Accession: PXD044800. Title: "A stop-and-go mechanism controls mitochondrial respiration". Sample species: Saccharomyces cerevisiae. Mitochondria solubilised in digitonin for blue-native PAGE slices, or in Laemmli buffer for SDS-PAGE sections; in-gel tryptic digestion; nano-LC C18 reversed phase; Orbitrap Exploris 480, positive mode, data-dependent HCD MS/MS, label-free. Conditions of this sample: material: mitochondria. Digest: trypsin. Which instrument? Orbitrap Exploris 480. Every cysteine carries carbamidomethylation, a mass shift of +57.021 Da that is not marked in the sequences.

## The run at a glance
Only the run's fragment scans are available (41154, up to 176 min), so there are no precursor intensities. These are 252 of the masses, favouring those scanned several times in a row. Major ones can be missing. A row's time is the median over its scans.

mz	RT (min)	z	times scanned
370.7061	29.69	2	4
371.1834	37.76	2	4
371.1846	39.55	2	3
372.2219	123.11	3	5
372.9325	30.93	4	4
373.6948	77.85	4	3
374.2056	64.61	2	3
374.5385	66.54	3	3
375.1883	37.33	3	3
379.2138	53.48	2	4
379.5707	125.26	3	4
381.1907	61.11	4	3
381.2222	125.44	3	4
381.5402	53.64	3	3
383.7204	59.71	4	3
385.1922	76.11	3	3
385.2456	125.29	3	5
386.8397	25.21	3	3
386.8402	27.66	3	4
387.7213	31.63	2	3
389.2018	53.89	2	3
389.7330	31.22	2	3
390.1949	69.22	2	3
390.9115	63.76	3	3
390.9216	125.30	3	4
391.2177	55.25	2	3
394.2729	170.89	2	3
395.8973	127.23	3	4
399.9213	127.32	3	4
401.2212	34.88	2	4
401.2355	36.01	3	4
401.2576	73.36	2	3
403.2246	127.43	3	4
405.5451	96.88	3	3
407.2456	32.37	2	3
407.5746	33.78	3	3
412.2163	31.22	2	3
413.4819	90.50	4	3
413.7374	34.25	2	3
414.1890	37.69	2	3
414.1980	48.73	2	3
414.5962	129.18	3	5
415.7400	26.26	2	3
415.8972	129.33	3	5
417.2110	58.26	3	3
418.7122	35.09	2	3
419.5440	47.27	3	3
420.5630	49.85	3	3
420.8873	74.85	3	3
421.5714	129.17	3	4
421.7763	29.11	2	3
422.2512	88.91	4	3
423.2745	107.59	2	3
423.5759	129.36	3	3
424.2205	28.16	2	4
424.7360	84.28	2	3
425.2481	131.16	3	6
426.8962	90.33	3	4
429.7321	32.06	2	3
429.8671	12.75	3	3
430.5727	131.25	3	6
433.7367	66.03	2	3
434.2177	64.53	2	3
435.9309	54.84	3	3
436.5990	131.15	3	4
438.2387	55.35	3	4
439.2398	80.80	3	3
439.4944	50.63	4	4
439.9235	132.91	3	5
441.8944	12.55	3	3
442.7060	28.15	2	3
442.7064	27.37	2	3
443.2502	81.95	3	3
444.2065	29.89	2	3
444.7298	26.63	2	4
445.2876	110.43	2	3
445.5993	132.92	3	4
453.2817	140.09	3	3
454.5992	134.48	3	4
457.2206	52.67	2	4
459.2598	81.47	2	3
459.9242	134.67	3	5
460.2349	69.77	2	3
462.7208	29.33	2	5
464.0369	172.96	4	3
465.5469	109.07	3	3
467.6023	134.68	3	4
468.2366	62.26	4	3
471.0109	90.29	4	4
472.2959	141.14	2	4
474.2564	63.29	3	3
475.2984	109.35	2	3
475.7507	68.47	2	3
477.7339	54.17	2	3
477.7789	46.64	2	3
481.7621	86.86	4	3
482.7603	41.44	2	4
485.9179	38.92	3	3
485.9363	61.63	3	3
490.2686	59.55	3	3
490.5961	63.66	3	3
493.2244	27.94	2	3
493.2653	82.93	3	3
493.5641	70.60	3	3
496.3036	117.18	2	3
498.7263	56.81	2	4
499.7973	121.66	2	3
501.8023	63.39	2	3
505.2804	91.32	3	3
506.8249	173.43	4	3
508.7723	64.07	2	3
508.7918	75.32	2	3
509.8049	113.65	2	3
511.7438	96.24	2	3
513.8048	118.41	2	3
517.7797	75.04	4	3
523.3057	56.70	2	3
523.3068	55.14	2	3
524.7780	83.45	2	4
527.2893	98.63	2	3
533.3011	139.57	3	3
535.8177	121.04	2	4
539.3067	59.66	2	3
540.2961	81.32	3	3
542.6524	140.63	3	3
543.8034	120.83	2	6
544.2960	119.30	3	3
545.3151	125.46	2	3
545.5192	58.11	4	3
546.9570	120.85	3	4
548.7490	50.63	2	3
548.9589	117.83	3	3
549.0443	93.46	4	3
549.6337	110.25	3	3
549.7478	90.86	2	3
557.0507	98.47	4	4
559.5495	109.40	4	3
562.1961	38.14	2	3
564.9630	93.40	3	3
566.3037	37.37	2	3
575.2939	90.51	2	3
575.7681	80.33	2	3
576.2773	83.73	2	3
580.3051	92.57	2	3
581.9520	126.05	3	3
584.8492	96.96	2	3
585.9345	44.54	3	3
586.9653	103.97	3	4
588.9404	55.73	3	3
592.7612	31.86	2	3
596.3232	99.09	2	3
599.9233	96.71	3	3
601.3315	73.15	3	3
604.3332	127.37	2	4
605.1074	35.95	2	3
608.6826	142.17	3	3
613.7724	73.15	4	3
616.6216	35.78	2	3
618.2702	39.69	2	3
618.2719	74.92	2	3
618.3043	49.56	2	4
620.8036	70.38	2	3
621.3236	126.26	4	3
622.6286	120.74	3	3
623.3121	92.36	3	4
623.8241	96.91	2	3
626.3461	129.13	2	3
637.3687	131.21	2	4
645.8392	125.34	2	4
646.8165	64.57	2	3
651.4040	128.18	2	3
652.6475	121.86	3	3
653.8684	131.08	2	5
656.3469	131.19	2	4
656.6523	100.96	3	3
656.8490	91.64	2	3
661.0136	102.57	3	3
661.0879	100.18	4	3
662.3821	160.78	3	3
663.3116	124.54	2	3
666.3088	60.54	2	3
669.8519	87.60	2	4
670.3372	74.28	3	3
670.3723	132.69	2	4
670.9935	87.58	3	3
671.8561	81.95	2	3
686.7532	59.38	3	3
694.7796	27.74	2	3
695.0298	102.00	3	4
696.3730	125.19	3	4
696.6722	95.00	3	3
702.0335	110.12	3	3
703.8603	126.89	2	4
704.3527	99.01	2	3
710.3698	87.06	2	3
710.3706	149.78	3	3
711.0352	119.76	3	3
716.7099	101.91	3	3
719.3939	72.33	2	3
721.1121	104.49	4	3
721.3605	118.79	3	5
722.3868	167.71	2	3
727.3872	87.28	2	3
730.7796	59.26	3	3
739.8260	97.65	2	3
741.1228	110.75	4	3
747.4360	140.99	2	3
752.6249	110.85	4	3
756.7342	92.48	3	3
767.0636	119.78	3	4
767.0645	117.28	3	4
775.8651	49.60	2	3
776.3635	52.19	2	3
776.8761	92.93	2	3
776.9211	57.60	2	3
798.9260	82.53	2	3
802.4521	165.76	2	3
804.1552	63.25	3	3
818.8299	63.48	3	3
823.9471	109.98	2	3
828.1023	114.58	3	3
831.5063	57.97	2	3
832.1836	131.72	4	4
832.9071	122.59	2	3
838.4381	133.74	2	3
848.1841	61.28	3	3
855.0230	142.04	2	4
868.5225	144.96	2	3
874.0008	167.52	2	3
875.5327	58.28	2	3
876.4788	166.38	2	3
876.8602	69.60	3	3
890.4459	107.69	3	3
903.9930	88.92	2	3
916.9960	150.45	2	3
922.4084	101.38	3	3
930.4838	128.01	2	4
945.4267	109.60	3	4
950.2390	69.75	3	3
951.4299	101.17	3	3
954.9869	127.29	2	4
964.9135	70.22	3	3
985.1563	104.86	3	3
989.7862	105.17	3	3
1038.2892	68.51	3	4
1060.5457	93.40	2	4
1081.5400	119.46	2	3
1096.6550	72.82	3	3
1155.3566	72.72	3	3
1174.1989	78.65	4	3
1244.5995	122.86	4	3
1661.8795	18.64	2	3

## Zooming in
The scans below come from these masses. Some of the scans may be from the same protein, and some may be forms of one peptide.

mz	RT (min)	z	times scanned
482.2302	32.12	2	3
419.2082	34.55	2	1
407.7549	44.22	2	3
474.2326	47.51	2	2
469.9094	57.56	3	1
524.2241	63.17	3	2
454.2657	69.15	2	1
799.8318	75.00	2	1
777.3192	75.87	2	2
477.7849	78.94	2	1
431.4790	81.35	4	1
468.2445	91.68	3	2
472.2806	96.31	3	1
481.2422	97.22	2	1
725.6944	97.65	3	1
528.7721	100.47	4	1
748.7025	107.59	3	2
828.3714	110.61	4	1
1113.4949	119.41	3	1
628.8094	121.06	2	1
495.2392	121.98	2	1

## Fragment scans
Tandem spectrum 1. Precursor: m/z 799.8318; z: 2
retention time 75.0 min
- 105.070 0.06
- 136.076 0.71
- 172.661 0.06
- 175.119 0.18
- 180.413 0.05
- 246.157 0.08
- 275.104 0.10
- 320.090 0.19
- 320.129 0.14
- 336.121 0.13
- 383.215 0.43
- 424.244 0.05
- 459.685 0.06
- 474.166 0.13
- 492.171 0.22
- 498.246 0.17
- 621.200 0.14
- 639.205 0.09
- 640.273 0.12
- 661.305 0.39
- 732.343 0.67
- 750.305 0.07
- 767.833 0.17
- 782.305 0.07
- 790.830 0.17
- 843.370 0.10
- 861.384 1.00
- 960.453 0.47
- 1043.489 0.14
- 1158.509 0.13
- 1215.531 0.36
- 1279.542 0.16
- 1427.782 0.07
Fragment matches:
- 136.076: immonium Y
- 175.119: y1
- 246.157: y2
- 320.090: internal-GDM[Oxidation]
- 320.129: b2
- 336.121: internal-YGD
- 383.215: y3
- 474.166: b4-H2O
- 492.171: b4
- 498.246: y4
- 621.200: b5-H2O
- 639.205: b5
- 640.273: y11²⁺
- 661.305: y5
- 732.343: y6
- 767.833: parent-CH4SO²⁺
- 790.830: parent-H2O²⁺
- 843.370: y7-H2O
- 861.384: y7
- 960.453: y8
- 1043.489: y9-CH4SO
- 1215.531: y11-CH4SO
- 1279.542: y11
Possible sequences:
* [Formyl]-QYGDM[Oxidation]VEAYDHAR	fairly high, 90%
Protein: Small ribosomal subunit protein mS23 (RSM25, P40496)

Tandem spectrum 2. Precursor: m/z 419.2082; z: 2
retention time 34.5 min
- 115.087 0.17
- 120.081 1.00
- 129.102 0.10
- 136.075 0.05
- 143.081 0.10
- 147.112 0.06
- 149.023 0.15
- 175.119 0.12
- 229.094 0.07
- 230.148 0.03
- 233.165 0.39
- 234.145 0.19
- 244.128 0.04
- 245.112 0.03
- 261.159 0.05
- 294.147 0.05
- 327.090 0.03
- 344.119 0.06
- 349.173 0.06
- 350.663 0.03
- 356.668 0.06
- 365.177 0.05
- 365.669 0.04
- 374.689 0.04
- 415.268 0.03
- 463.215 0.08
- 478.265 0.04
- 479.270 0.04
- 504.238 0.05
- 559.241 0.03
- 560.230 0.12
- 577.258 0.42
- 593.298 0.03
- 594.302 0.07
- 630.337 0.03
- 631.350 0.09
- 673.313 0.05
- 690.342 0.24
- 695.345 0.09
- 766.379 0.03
Fragment matches:
- 120.081: immonium F
- 129.102: y1-H2O
- 147.112: y1
- 229.094: internal-NN
- 233.165: a2
- 234.145: y2
- 261.159: b2
- 344.119: internal-NND
- 349.173: y3
- 463.215: y4
- 560.230: y5-NH3
- 577.258: y5
- 673.313: y6-NH3
- 690.342: y6
Possible sequences:
* FLNNDSK	high, 99%
Protein: Cytochrome B translational activator CBS2 (CBS2, P14905)

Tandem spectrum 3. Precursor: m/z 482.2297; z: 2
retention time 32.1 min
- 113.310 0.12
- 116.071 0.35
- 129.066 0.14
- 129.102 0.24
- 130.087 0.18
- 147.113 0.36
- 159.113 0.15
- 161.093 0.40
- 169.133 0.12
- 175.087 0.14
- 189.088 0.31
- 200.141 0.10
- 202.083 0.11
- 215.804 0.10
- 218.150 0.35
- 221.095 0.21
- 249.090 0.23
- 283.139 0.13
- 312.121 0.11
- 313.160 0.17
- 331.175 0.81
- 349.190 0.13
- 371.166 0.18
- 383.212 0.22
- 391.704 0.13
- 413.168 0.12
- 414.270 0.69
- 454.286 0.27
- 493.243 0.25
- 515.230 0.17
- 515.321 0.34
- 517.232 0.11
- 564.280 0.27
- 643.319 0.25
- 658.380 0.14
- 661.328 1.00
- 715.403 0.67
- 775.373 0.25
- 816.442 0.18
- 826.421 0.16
Fragment matches:
- 129.066: internal-AG
- 129.102: y1-H2O
- 130.087: y1-NH3
- 147.113: y1
- 161.093: a2
- 189.088: b2
- 202.083: internal-SN
- 283.139: internal-NPA
- 331.175: y6²⁺
- 349.190: y2
- 493.243: y4
- 515.230: internal-PAGSW[Oxidation]
- 564.280: y5
- 643.319: y6-H2O
- 661.328: y6
- 775.373: y7
Possible sequences:
* TSNPAGSW[Oxidation]K	fairly high, 90%
Protein: Small ribosomal subunit protein mS23 (RSM25, P40496)

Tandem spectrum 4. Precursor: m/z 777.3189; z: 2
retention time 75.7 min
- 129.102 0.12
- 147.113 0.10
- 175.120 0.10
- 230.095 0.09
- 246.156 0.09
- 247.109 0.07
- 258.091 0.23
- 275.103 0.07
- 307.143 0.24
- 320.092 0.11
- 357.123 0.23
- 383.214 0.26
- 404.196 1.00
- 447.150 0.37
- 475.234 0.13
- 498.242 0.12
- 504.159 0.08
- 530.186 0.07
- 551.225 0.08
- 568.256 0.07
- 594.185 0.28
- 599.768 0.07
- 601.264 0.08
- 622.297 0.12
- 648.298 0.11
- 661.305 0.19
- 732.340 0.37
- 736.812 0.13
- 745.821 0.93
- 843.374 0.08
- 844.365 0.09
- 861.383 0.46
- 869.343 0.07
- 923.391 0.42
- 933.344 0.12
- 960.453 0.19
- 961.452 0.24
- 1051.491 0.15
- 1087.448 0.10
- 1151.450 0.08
Relative to scan 1, the neutral mass is about 45.03 Da lighter. The peaks in common include scan 1's y1, y2, y3, y4, y5, y6, y7 and y8. Shifted by that mass: that scan's b2 to 275.103, b4 to 447.150, b5 to 594.185.
Fragment matches:
- 175.120: y1
- 246.156: y2
- 247.109: a2
- 275.103: b2
- 320.092: internal-GDM[Oxidation]
- 383.214: y3
- 447.150: b4
- 498.242: y4
- 530.186: b5-CH4SO
- 594.185: b5
- 661.305: y5
- 732.340: y6
- 843.374: y7-H2O
- 844.365: y7-NH3
- 861.383: y7
- 960.453: y8
Possible sequences:
* [Gln->pyro-Glu]-QYGDM[Oxidation]VEAYDHAR	high, 99%
Protein: Small ribosomal subunit protein mS23 (RSM25, P40496)

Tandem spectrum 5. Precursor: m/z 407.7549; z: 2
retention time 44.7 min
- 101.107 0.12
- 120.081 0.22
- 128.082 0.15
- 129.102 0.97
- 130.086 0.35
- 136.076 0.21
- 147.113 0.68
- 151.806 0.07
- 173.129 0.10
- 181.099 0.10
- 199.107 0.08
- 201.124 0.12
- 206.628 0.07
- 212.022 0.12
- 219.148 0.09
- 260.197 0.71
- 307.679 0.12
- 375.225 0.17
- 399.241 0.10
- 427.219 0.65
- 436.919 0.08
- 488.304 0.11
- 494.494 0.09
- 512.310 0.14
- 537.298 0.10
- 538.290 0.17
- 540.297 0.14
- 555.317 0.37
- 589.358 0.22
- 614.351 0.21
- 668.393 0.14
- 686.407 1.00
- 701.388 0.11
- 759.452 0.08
Fragment matches:
- 101.107: a1
- 129.102: y1-H2O
- 130.086: y1-NH3
- 147.113: y1
- 181.099: internal-PT-H2O
- 199.107: internal-PT
- 260.197: y2
- 375.225: y3
- 399.241: parent-NH3²⁺
- 427.219: internal-PTID
- 488.304: y4
- 537.298: b5-H2O
- 538.290: b5-NH3
- 555.317: b5
- 589.358: y5
- 668.393: b6
- 686.407: y6
Possible sequences:
* KPTIDLK	high, 99%
Protein: Cytochrome oxidase assembly protein SHY1 (SHY1, P53266)

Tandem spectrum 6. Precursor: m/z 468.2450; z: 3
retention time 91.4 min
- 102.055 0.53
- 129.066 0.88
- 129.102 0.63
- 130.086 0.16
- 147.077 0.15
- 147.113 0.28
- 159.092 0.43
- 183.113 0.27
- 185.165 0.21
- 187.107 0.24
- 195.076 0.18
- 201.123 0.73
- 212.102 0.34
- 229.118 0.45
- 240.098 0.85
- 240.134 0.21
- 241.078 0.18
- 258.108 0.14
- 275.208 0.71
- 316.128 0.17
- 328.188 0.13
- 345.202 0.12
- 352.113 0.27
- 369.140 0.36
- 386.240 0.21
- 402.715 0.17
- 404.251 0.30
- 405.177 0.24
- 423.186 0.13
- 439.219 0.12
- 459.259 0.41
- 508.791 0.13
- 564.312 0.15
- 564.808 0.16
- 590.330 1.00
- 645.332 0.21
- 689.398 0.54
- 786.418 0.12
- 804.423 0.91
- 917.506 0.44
Fragment matches:
- 102.055: a1
- 129.102: y1-H2O
- 130.086: y1-NH3
- 147.113: y1
- 159.092: immonium W
- 201.123: internal-EV-CO
- 229.118: internal-EV
- 240.098: b2-H2O
- 258.108: b2
- 275.208: y2
- 316.128: internal-WE
- 328.188: internal-VLD
- 345.202: y5²⁺
- 369.140: b3-H2O
- 386.240: y3-H2O
- 402.715: y6²⁺
- 404.251: y3
- 459.259: y7²⁺
- 508.791: y8²⁺
- 564.312: y9-H2O²⁺
- 590.330: y4
- 689.398: y5
- 786.418: y6-H2O
- 804.423: y6
- 917.506: y7
Possible sequences:
* EQEVLDVWEKK	high, 99%
Protein: Small ribosomal subunit protein mS23 (RSM25, P40496)

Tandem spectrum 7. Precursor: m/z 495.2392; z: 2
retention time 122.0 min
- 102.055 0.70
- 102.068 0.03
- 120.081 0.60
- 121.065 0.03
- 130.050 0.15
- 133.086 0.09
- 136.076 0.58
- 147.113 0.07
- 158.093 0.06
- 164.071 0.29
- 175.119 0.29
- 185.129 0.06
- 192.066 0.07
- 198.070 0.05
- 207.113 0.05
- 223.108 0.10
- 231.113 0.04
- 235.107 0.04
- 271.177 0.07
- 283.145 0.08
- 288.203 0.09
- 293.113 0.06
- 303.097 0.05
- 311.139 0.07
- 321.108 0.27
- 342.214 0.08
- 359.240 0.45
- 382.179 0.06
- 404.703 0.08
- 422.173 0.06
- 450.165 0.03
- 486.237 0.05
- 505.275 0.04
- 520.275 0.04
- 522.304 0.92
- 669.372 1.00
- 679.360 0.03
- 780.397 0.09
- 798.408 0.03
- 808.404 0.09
Fragment matches:
- 102.055: immonium E
- 120.081: immonium F
- 136.076: immonium Y
- 158.093: y1-NH3
- 164.071: a1
- 175.119: y1
- 185.129: internal-AL
- 192.066: b1
- 207.113: internal-YA-CO
- 235.107: internal-YA
- 271.177: y2-NH3
- 283.145: internal-FY-CO
- 288.203: y2
- 293.113: a2
- 303.097: b2-H2O
- 311.139: internal-FY
- 321.108: b2
- 342.214: y3-NH3
- 359.240: y3
- 382.179: internal-FYA
- 450.165: b3-H2O
- 486.237: parent-H2O²⁺
- 505.275: y4-NH3
- 522.304: y4
- 669.372: y5
- 780.397: y6-H2O
- 798.408: y6
Possible sequences:
* [Formyl]-YEFYALR	fairly high, 90%
Protein: Small ribosomal subunit protein mS23 (RSM25, P40496)

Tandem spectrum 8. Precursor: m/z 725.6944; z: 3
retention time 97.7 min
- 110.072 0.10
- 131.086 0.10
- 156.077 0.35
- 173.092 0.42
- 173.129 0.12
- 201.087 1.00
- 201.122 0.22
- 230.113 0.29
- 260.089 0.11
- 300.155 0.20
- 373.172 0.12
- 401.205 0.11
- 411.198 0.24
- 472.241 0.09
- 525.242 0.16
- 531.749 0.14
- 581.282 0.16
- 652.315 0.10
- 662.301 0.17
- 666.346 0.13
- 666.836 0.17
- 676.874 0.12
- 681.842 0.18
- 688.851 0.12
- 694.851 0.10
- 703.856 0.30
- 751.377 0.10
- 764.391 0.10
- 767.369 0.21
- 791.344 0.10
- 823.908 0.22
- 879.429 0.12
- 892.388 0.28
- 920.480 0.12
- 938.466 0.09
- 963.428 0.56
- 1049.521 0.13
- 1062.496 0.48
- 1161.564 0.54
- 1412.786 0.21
Fragment matches: -
Possible sequences: no peptide assigned

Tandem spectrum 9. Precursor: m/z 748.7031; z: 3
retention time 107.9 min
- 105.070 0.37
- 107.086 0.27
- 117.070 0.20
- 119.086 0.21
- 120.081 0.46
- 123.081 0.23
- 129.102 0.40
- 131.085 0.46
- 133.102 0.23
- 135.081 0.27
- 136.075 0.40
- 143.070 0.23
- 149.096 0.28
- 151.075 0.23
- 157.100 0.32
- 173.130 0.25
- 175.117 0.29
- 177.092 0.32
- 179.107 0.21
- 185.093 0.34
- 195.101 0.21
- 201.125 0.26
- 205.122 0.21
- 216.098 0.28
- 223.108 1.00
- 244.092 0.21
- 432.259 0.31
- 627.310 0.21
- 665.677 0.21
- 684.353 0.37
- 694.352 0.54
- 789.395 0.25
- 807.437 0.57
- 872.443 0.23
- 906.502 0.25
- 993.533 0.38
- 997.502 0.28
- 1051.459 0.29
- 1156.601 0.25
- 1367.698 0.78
Fragment matches:
- 120.081: immonium F
- 136.075: immonium Y
- 173.130: internal-SL-CO
- 175.117: y1
- 185.093: internal-PS
- 201.125: internal-SL
- 216.098: internal-NT
- 223.108: a2
- 432.259: y3
- 627.310: y10-NH3²⁺
- 684.353: y11²⁺
- 694.352: y5
- 807.437: y6
- 906.502: y7
- 993.533: y8
- 997.502: y17²⁺
- 1156.601: y9
- 1367.698: y11
Possible sequences:
* SYPSLNTNPNYSVIFDKER	high, 99%
Protein: Cytochrome B translational activator CBS2 (CBS2, P14905)

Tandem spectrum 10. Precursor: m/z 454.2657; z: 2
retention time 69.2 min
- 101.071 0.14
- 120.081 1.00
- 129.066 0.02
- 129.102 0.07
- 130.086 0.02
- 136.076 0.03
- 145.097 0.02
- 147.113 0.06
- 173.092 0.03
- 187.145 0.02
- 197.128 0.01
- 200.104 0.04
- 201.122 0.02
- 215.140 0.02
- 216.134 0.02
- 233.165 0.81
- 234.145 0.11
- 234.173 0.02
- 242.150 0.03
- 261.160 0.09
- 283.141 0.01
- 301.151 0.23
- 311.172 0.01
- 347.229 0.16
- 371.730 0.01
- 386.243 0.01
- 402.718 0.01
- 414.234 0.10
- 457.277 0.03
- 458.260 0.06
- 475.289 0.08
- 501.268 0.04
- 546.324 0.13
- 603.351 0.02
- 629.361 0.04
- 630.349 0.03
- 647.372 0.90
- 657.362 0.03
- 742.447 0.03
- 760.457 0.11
Fragment matches:
- 101.071: immonium Q
- 120.081: immonium F
- 129.102: y1-H2O
- 130.086: y1-NH3
- 145.097: internal-TA-CO
- 147.113: y1
- 173.092: internal-TA
- 187.145: internal-IT-CO
- 197.128: internal-IT-H2O
- 200.104: internal-AQ
- 201.122: internal-LS
- 215.140: internal-IT
- 216.134: y2-H2O
- 233.165: a2
- 234.145: y2
- 242.150: internal-QL
- 261.160: b2
- 283.141: internal-TAQ-H2O
- 301.151: internal-TAQ
- 347.229: y3
- 371.730: y7-H2O²⁺
- 414.234: internal-ITAQ
- 457.277: y4-H2O
- 458.260: y4-NH3
- 475.289: y4
- 546.324: y5
- 629.361: y6-H2O
- 630.349: y6-NH3
- 647.372: y6
- 657.362: b6-NH3
- 742.447: y7-H2O
- 760.457: y7
Possible sequences:
* FITAQLSK	high, 99%
Protein: Cytochrome B translational activator CBS2 (CBS2, P14905) (or a close relative)

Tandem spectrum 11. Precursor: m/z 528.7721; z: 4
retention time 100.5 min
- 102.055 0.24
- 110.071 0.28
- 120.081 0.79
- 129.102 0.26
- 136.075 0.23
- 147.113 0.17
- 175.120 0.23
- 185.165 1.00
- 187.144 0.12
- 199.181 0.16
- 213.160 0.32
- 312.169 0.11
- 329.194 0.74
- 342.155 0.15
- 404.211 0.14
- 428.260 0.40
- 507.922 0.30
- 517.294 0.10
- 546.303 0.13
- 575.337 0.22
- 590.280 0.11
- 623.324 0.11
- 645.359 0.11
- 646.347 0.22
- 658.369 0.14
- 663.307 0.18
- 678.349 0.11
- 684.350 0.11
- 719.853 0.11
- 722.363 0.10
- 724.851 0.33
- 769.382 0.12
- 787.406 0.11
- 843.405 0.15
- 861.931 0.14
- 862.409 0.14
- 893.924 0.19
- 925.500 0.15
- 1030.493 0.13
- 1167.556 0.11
Fragment matches:
- 102.055: immonium E
- 110.071: immonium H
- 120.081: immonium F
- 175.120: y1
- 185.165: a2
- 213.160: b2
- 312.169: y3-NH3
- 329.194: y3
- 342.155: internal-GHF
- 428.260: y4
- 575.337: y5
- 658.369: y6-CH4SO
- 722.363: y6
- 769.382: b13²⁺
- 843.405: y14²⁺
- 861.931: y15-CH4SO²⁺
- 893.924: y15²⁺
- 1030.493: y9-CH4SO
- 1167.556: y10-CH4SO
Possible sequences:
* VILTGHFLHNEEM[Oxidation]FVGPR	fairly high, 90%
Protein: Cytochrome oxidase assembly protein SHY1 (SHY1, P53266)

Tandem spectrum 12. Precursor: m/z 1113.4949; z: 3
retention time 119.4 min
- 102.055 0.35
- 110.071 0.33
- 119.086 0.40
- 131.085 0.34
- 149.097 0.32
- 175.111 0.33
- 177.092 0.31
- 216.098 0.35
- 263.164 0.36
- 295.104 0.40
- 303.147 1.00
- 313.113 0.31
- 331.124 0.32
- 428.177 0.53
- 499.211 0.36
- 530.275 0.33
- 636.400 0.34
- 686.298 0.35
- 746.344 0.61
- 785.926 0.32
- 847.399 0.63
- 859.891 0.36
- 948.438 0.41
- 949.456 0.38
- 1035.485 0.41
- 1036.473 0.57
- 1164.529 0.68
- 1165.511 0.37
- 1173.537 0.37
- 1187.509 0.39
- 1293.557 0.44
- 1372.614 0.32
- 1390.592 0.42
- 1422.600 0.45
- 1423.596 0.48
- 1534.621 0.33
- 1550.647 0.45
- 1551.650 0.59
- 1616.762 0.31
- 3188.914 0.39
Fragment matches:
- 102.055: a1
- 110.071: immonium H
- 216.098: internal-NT
- 303.147: y2
- 313.113: b3-H2O
- 331.124: b3
- 428.177: b4
- 499.211: b5
- 530.275: y4
- 686.298: b13-H2O²⁺
- 746.344: y6
- 847.399: y7
- 948.438: y8
- 1035.485: y9
- 1164.529: y10
- 1187.509: b11
- 1293.557: y11
- 1422.600: y12
- 1423.596: y12 iso1
- 1550.647: y13
- 1551.650: y13 iso1
Possible sequences:
* [Formyl]-TSNPAGSWKDDTTLNTAQEEESTTSENLHF	very low, 35%
Protein: Small ribosomal subunit protein mS23 (RSM25, P40496), if the peptide is right

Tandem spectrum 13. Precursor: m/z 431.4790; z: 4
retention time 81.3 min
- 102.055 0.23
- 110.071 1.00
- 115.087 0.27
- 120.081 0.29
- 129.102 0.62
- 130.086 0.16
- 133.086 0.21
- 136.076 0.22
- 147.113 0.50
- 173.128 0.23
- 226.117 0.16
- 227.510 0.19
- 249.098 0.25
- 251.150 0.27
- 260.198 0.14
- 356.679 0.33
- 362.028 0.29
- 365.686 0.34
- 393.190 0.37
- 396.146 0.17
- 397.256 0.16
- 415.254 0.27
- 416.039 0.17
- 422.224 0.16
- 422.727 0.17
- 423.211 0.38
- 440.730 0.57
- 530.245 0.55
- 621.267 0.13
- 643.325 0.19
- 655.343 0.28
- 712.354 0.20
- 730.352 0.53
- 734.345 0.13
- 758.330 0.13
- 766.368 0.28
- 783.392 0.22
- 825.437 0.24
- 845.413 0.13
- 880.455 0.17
Fragment matches:
- 102.055: immonium E
- 110.071: immonium H
- 129.102: y1-H2O
- 130.086: y1-NH3
- 147.113: y1
- 226.117: internal-PQ
- 251.150: internal-LH
- 260.198: y2
- 356.679: b6-H2O²⁺
- 365.686: b6²⁺
- 393.190: b3
- 397.256: y3
- 422.224: b7²⁺
- 422.727: b7²⁺ iso1
- 440.730: y7²⁺
- 530.245: b4
- 621.267: internal-PQEEH
- 643.325: b5
- 655.343: y5
- 712.354: b6-H2O
- 730.352: b6
- 734.345: internal-PQEEHL
- 766.368: y6-NH3
- 783.392: y6
- 825.437: b7-H2O
- 880.455: y7
Possible sequences:
* [Formyl]-NLHHLSLPQEEHLK	fairly high, 90%
Protein: Cytochrome oxidase assembly protein SHY1 (SHY1, P53266)

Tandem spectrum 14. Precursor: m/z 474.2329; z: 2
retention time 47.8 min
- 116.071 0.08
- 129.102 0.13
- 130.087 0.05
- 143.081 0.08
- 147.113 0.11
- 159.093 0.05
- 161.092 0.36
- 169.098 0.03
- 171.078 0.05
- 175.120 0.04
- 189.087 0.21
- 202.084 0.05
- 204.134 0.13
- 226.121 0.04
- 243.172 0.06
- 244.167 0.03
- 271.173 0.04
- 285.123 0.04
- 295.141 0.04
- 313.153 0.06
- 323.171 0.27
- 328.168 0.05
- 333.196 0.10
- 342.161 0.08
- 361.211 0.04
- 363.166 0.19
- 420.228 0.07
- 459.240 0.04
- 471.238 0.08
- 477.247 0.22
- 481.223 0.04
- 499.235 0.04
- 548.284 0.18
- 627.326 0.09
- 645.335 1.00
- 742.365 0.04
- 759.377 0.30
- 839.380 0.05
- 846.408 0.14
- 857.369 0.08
Compared with scan 3, this peptide measures about 15.99 Da lighter. The peaks in common include that scan's b2 and y1. Shifted by that mass, divided by the ion's charge: scan 3's y2 to 333.196, y4 to 477.247, y5 to 548.284, y6 to 645.335, y6²⁺ to 323.171.
Fragment matches:
- 129.102: y1-H2O
- 130.087: y1-NH3
- 147.113: y1
- 159.093: immonium W
- 161.092: a2
- 169.098: internal-PA
- 171.078: b2-H2O
- 189.087: b2
- 202.084: internal-SN
- 226.121: internal-PAG
- 285.123: b3-H2O
- 313.153: internal-PAGS
- 323.171: y6²⁺
- 333.196: y2
- 420.228: y3
- 459.240: y4-H2O
- 477.247: y4
- 548.284: y5
- 627.326: y6-H2O
- 645.335: y6
- 759.377: y7
- 846.408: y8
Possible sequences:
* TSNPAGSWK	high, 99%
Protein: Small ribosomal subunit protein mS23 (RSM25, P40496)

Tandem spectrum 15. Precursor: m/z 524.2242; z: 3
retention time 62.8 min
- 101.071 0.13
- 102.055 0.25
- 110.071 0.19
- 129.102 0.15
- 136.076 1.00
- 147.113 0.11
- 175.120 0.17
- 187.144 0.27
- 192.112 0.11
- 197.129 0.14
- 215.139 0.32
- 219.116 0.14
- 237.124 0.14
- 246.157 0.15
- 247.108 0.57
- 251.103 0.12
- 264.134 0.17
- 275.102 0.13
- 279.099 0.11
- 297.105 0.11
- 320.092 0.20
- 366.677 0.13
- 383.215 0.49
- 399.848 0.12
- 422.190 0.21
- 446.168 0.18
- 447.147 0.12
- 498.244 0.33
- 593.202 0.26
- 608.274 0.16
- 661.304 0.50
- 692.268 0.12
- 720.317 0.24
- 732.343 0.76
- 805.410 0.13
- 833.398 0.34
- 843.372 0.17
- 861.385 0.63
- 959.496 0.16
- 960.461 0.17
Relative to scan 4, the neutral mass is about 17.03 Da heavier. Shared peaks include that scan's y1, y2, y3, y4, y5, y6, y7 and y8.
Fragment matches:
- 101.071: a1
- 102.055: immonium E
- 110.071: immonium H
- 136.076: immonium Y
- 175.120: y1
- 192.112: y3²⁺
- 246.157: y2
- 251.103: internal-YD-CO
- 264.134: a2
- 275.102: b2-NH3
- 279.099: internal-YD
- 320.092: internal-GDM[Oxidation]
- 366.677: y6²⁺
- 383.215: y3
- 422.190: y7-H2O²⁺
- 446.168: b4-H2O
- 447.147: b4-NH3
- 498.244: y4
- 593.202: b5-H2O
- 661.304: y5
- 692.268: b6-H2O
- 732.343: y6
- 843.372: y7-H2O
- 861.385: y7
- 960.461: y8
Possible sequences:
* QYGDM[Oxidation]VEAYDHAR	high, 99%
Protein: Small ribosomal subunit protein mS23 (RSM25, P40496)

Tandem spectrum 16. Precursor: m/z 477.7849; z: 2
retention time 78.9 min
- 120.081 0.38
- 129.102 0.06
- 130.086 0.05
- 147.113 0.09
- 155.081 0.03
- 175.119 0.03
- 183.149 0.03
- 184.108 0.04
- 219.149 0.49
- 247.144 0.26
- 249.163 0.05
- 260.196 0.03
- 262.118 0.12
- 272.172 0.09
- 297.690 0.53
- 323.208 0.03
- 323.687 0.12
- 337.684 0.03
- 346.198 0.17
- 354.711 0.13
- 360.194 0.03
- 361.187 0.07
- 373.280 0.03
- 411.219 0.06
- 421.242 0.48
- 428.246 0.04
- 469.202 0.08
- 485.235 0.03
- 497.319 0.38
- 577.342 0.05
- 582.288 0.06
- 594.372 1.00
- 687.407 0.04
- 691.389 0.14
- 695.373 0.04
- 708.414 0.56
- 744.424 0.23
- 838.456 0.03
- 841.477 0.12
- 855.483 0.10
Fragment matches:
- 129.102: y1-H2O
- 130.086: y1-NH3
- 147.113: y1
- 183.149: a2
- 260.196: y2
- 373.280: y3
- 421.242: y8²⁺
- 582.288: b6
- 687.407: y6
- 695.373: b7
- 744.424: y7
- 841.477: y8
Possible sequences:
* IPGAQDIIK	high, 99%
Protein: Cytochrome B translational activator CBS2 (CBS2, P14905)

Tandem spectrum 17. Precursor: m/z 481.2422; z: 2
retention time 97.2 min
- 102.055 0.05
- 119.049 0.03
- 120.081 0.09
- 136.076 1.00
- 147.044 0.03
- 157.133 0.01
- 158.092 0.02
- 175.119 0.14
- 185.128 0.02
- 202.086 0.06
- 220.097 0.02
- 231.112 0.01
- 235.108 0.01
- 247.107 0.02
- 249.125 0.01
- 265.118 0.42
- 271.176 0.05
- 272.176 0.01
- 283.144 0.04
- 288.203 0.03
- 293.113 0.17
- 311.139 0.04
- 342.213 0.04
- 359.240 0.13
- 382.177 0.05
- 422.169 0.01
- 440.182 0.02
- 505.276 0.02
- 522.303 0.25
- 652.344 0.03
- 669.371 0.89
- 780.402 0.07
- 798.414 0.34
Relative to scan 7, the neutral mass is about 27.99 Da lighter. Recurring here: that scan's y1, y2, y3, y4, y5 and y6. Moved by the same mass: that scan's b2 to 293.113.
Fragment matches:
- 102.055: immonium E
- 120.081: immonium F
- 136.076: immonium Y
- 157.133: internal-AL-CO
- 158.092: y1-NH3
- 175.119: y1
- 185.128: internal-AL
- 235.108: internal-YA
- 265.118: a2
- 271.176: y2-NH3
- 283.144: internal-FY-CO
- 288.203: y2
- 293.113: b2
- 311.139: internal-FY
- 342.213: y3-NH3
- 359.240: y3
- 382.177: internal-FYA
- 422.169: b3-H2O
- 440.182: b3
- 505.276: y4-NH3
- 522.303: y4
- 652.344: y5-NH3
- 669.371: y5
- 780.402: y6-H2O
- 798.414: y6
Possible sequences:
* YEFYALR	high, 99%
Protein: Small ribosomal subunit protein mS23 (RSM25, P40496)

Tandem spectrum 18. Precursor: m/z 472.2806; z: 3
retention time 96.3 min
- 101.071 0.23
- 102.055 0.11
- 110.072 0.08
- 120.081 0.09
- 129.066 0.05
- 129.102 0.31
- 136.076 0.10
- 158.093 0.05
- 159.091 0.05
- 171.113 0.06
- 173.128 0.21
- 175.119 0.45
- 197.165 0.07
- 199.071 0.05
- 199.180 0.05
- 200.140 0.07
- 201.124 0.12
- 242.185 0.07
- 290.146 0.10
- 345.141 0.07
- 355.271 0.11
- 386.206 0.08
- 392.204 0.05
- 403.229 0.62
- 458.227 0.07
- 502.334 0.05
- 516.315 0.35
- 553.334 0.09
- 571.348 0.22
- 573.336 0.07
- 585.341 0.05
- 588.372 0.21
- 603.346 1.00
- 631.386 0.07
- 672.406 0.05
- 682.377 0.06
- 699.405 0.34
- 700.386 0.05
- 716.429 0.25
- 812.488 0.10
Fragment matches:
- 101.071: immonium Q
- 102.055: immonium E
- 158.093: y1-NH3
- 173.128: internal-IS-CO
- 175.119: y1
- 201.124: internal-IS
- 242.185: b2
- 290.146: y2
- 345.141: internal-SEQ
- 355.271: b3
- 386.206: y3-NH3
- 403.229: y3
- 458.227: internal-ISEQ
- 516.315: y4
- 553.334: b5-H2O
- 571.348: b5
- 585.341: y5-H2O
- 603.346: y5
- 682.377: b6-NH3
- 699.405: b6
- 716.429: y6
- 812.488: b7
Possible sequences:
* KLISEQLSIIDR	high, 99%
Protein: Cytochrome B translational activator CBS2 (CBS2, P14905)

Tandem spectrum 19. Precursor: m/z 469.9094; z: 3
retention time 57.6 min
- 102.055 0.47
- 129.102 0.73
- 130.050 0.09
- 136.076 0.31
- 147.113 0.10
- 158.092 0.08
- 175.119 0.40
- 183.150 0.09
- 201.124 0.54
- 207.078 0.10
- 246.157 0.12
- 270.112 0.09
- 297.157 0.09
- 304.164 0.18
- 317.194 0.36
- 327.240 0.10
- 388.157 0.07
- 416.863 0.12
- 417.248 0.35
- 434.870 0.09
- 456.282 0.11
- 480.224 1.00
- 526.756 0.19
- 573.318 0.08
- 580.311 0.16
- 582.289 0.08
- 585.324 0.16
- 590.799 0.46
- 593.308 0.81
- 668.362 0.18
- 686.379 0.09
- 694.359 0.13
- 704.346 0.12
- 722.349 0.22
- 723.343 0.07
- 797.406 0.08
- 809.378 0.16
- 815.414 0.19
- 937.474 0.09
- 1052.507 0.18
Fragment matches:
- 102.055: immonium E
- 158.092: y1-NH3
- 175.119: y1
- 246.157: y2
- 297.157: y5²⁺
- 317.194: y3
- 327.240: b3
- 456.282: b4
- 480.224: y4
- 585.324: b5
- 593.308: y5
- 668.362: b6-H2O
- 686.379: b6
- 704.346: y6-H2O
- 722.349: y6
- 797.406: b7-H2O
- 815.414: b7
Possible sequences:
* KVVEETELM[Dioxidation]AAR	fairly high, 90%
Protein: Small ribosomal subunit protein mS23 (RSM25, P40496)

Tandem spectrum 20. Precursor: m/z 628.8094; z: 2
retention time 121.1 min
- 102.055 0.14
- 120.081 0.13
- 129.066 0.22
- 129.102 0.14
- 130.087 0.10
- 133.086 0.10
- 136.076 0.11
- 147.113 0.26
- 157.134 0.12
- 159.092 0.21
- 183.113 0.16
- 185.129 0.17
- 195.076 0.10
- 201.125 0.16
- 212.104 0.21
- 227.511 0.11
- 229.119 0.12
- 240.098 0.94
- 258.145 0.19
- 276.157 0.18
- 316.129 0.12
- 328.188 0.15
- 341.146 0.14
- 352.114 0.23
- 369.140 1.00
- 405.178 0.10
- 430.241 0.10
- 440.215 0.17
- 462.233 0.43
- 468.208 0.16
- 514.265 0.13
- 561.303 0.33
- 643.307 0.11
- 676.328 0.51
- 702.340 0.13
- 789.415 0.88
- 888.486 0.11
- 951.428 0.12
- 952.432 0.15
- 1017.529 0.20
Fragment matches:
- 102.055: immonium E
- 129.102: y1-H2O
- 130.087: y1-NH3
- 147.113: y1
- 159.092: immonium W
- 201.125: internal-EV-CO
- 212.104: a2
- 229.119: internal-EV
- 240.098: b2
- 258.145: y2-H2O
- 276.157: y2
- 316.129: internal-WE
- 328.188: internal-VLD
- 341.146: a3
- 352.114: b3-NH3
- 369.140: b3
- 440.215: a4
- 462.233: y3
- 468.208: b4
- 514.265: internal-LDVW
- 561.303: y4
- 676.328: y5
- 789.415: y6
- 888.486: y7
- 1017.529: y8
Possible sequences:
* [Glu->pyro-Glu]-EQEVLDVWEK	medium, 75%
Protein: Small ribosomal subunit protein mS23 (RSM25, P40496), if the peptide is right

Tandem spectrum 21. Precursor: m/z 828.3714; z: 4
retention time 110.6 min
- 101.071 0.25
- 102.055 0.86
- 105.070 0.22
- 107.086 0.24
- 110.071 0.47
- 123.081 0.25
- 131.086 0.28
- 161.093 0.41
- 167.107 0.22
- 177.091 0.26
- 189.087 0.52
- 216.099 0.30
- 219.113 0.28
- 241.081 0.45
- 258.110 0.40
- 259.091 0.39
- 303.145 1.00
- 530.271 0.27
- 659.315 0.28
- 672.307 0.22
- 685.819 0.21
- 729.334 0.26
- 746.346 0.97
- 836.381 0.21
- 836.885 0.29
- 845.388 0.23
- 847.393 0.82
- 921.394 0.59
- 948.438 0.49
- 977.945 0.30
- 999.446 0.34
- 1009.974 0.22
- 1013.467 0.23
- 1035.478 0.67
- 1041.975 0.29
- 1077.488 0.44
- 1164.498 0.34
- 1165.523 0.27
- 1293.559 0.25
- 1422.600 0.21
Fragment matches:
- 101.071: immonium Q
- 102.055: immonium E
- 110.071: immonium H
- 161.093: a2
- 189.087: b2
- 216.099: internal-NT
- 241.081: internal-EE-H2O
- 258.110: internal-QE
- 259.091: internal-EE
- 303.145: y2
- 530.271: y4
- 659.315: y5
- 746.346: y6
- 836.381: b16-H2O²⁺
- 836.885: b16-H2O²⁺ iso1
- 845.388: b16²⁺
- 847.393: y7
- 948.438: y8
- 1035.478: y9
- 1293.559: y11
- 1422.600: y12
Possible sequences:
* TSNPAGSWKDDTTLNTAQEEESTTSENLHF	fairly high, 90%
Protein: Small ribosomal subunit protein mS23 (RSM25, P40496)

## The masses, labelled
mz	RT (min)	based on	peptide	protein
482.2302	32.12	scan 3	TSNPAGSW[Oxidation]K	RSM25
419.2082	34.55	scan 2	FLNNDSK	CBS2
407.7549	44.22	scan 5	KPTIDLK	SHY1
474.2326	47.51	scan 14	TSNPAGSWK	RSM25
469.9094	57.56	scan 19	KVVEETELM[Dioxidation]AAR	RSM25
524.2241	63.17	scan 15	QYGDM[Oxidation]VEAYDHAR	RSM25
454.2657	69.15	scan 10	FITAQLSK	CBS2 (or a close relative)
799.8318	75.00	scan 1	[Formyl]-QYGDM[Oxidation]VEAYDHAR	RSM25
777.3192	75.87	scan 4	[Gln->pyro-Glu]-QYGDM[Oxidation]VEAYDHAR	RSM25
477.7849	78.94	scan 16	IPGAQDIIK	CBS2
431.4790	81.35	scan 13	[Formyl]-NLHHLSLPQEEHLK	SHY1
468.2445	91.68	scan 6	EQEVLDVWEKK	RSM25
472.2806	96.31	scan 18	KLISEQLSIIDR	CBS2
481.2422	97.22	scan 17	YEFYALR	RSM25
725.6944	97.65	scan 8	unknown	-
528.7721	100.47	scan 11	VILTGHFLHNEEM[Oxidation]FVGPR	SHY1
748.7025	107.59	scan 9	SYPSLNTNPNYSVIFDKER	CBS2
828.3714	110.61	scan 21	TSNPAGSWKDDTTLNTAQEEESTTSENLHF	RSM25
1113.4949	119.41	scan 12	[Formyl]-TSNPAGSWKDDTTLNTAQEEESTTSENLHF (only a guess)	RSM25, if the peptide is right
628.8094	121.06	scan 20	[Glu->pyro-Glu]-EQEVLDVWEK (uncertain)	RSM25, if the peptide is right
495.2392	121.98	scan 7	[Formyl]-YEFYALR	RSM25

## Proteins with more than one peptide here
- Scans 1, 3, 4, 6, 7, 14, 15, 17, 19 and 21: 6 peptides of Small ribosomal subunit protein mS23 (RSM25, P40496). These scans cover residues 161-180 and 213-264 of its 264 residues. Scans 12 and 20 may belong here too.
- Scans 2, 9, 10, 16 and 18: 5 peptides of Cytochrome B translational activator CBS2 (CBS2, P14905). These scans cover residues 49-55, 101-108 and 274-313 of its 389 residues. 1 of the peptides could also come from a close relative.
- Scans 5, 11 and 13: 3 peptides of Cytochrome oxidase assembly protein SHY1 (SHY1, P53266). These scans cover residues 133-150, 191-204 and 332-338 of its 389 residues.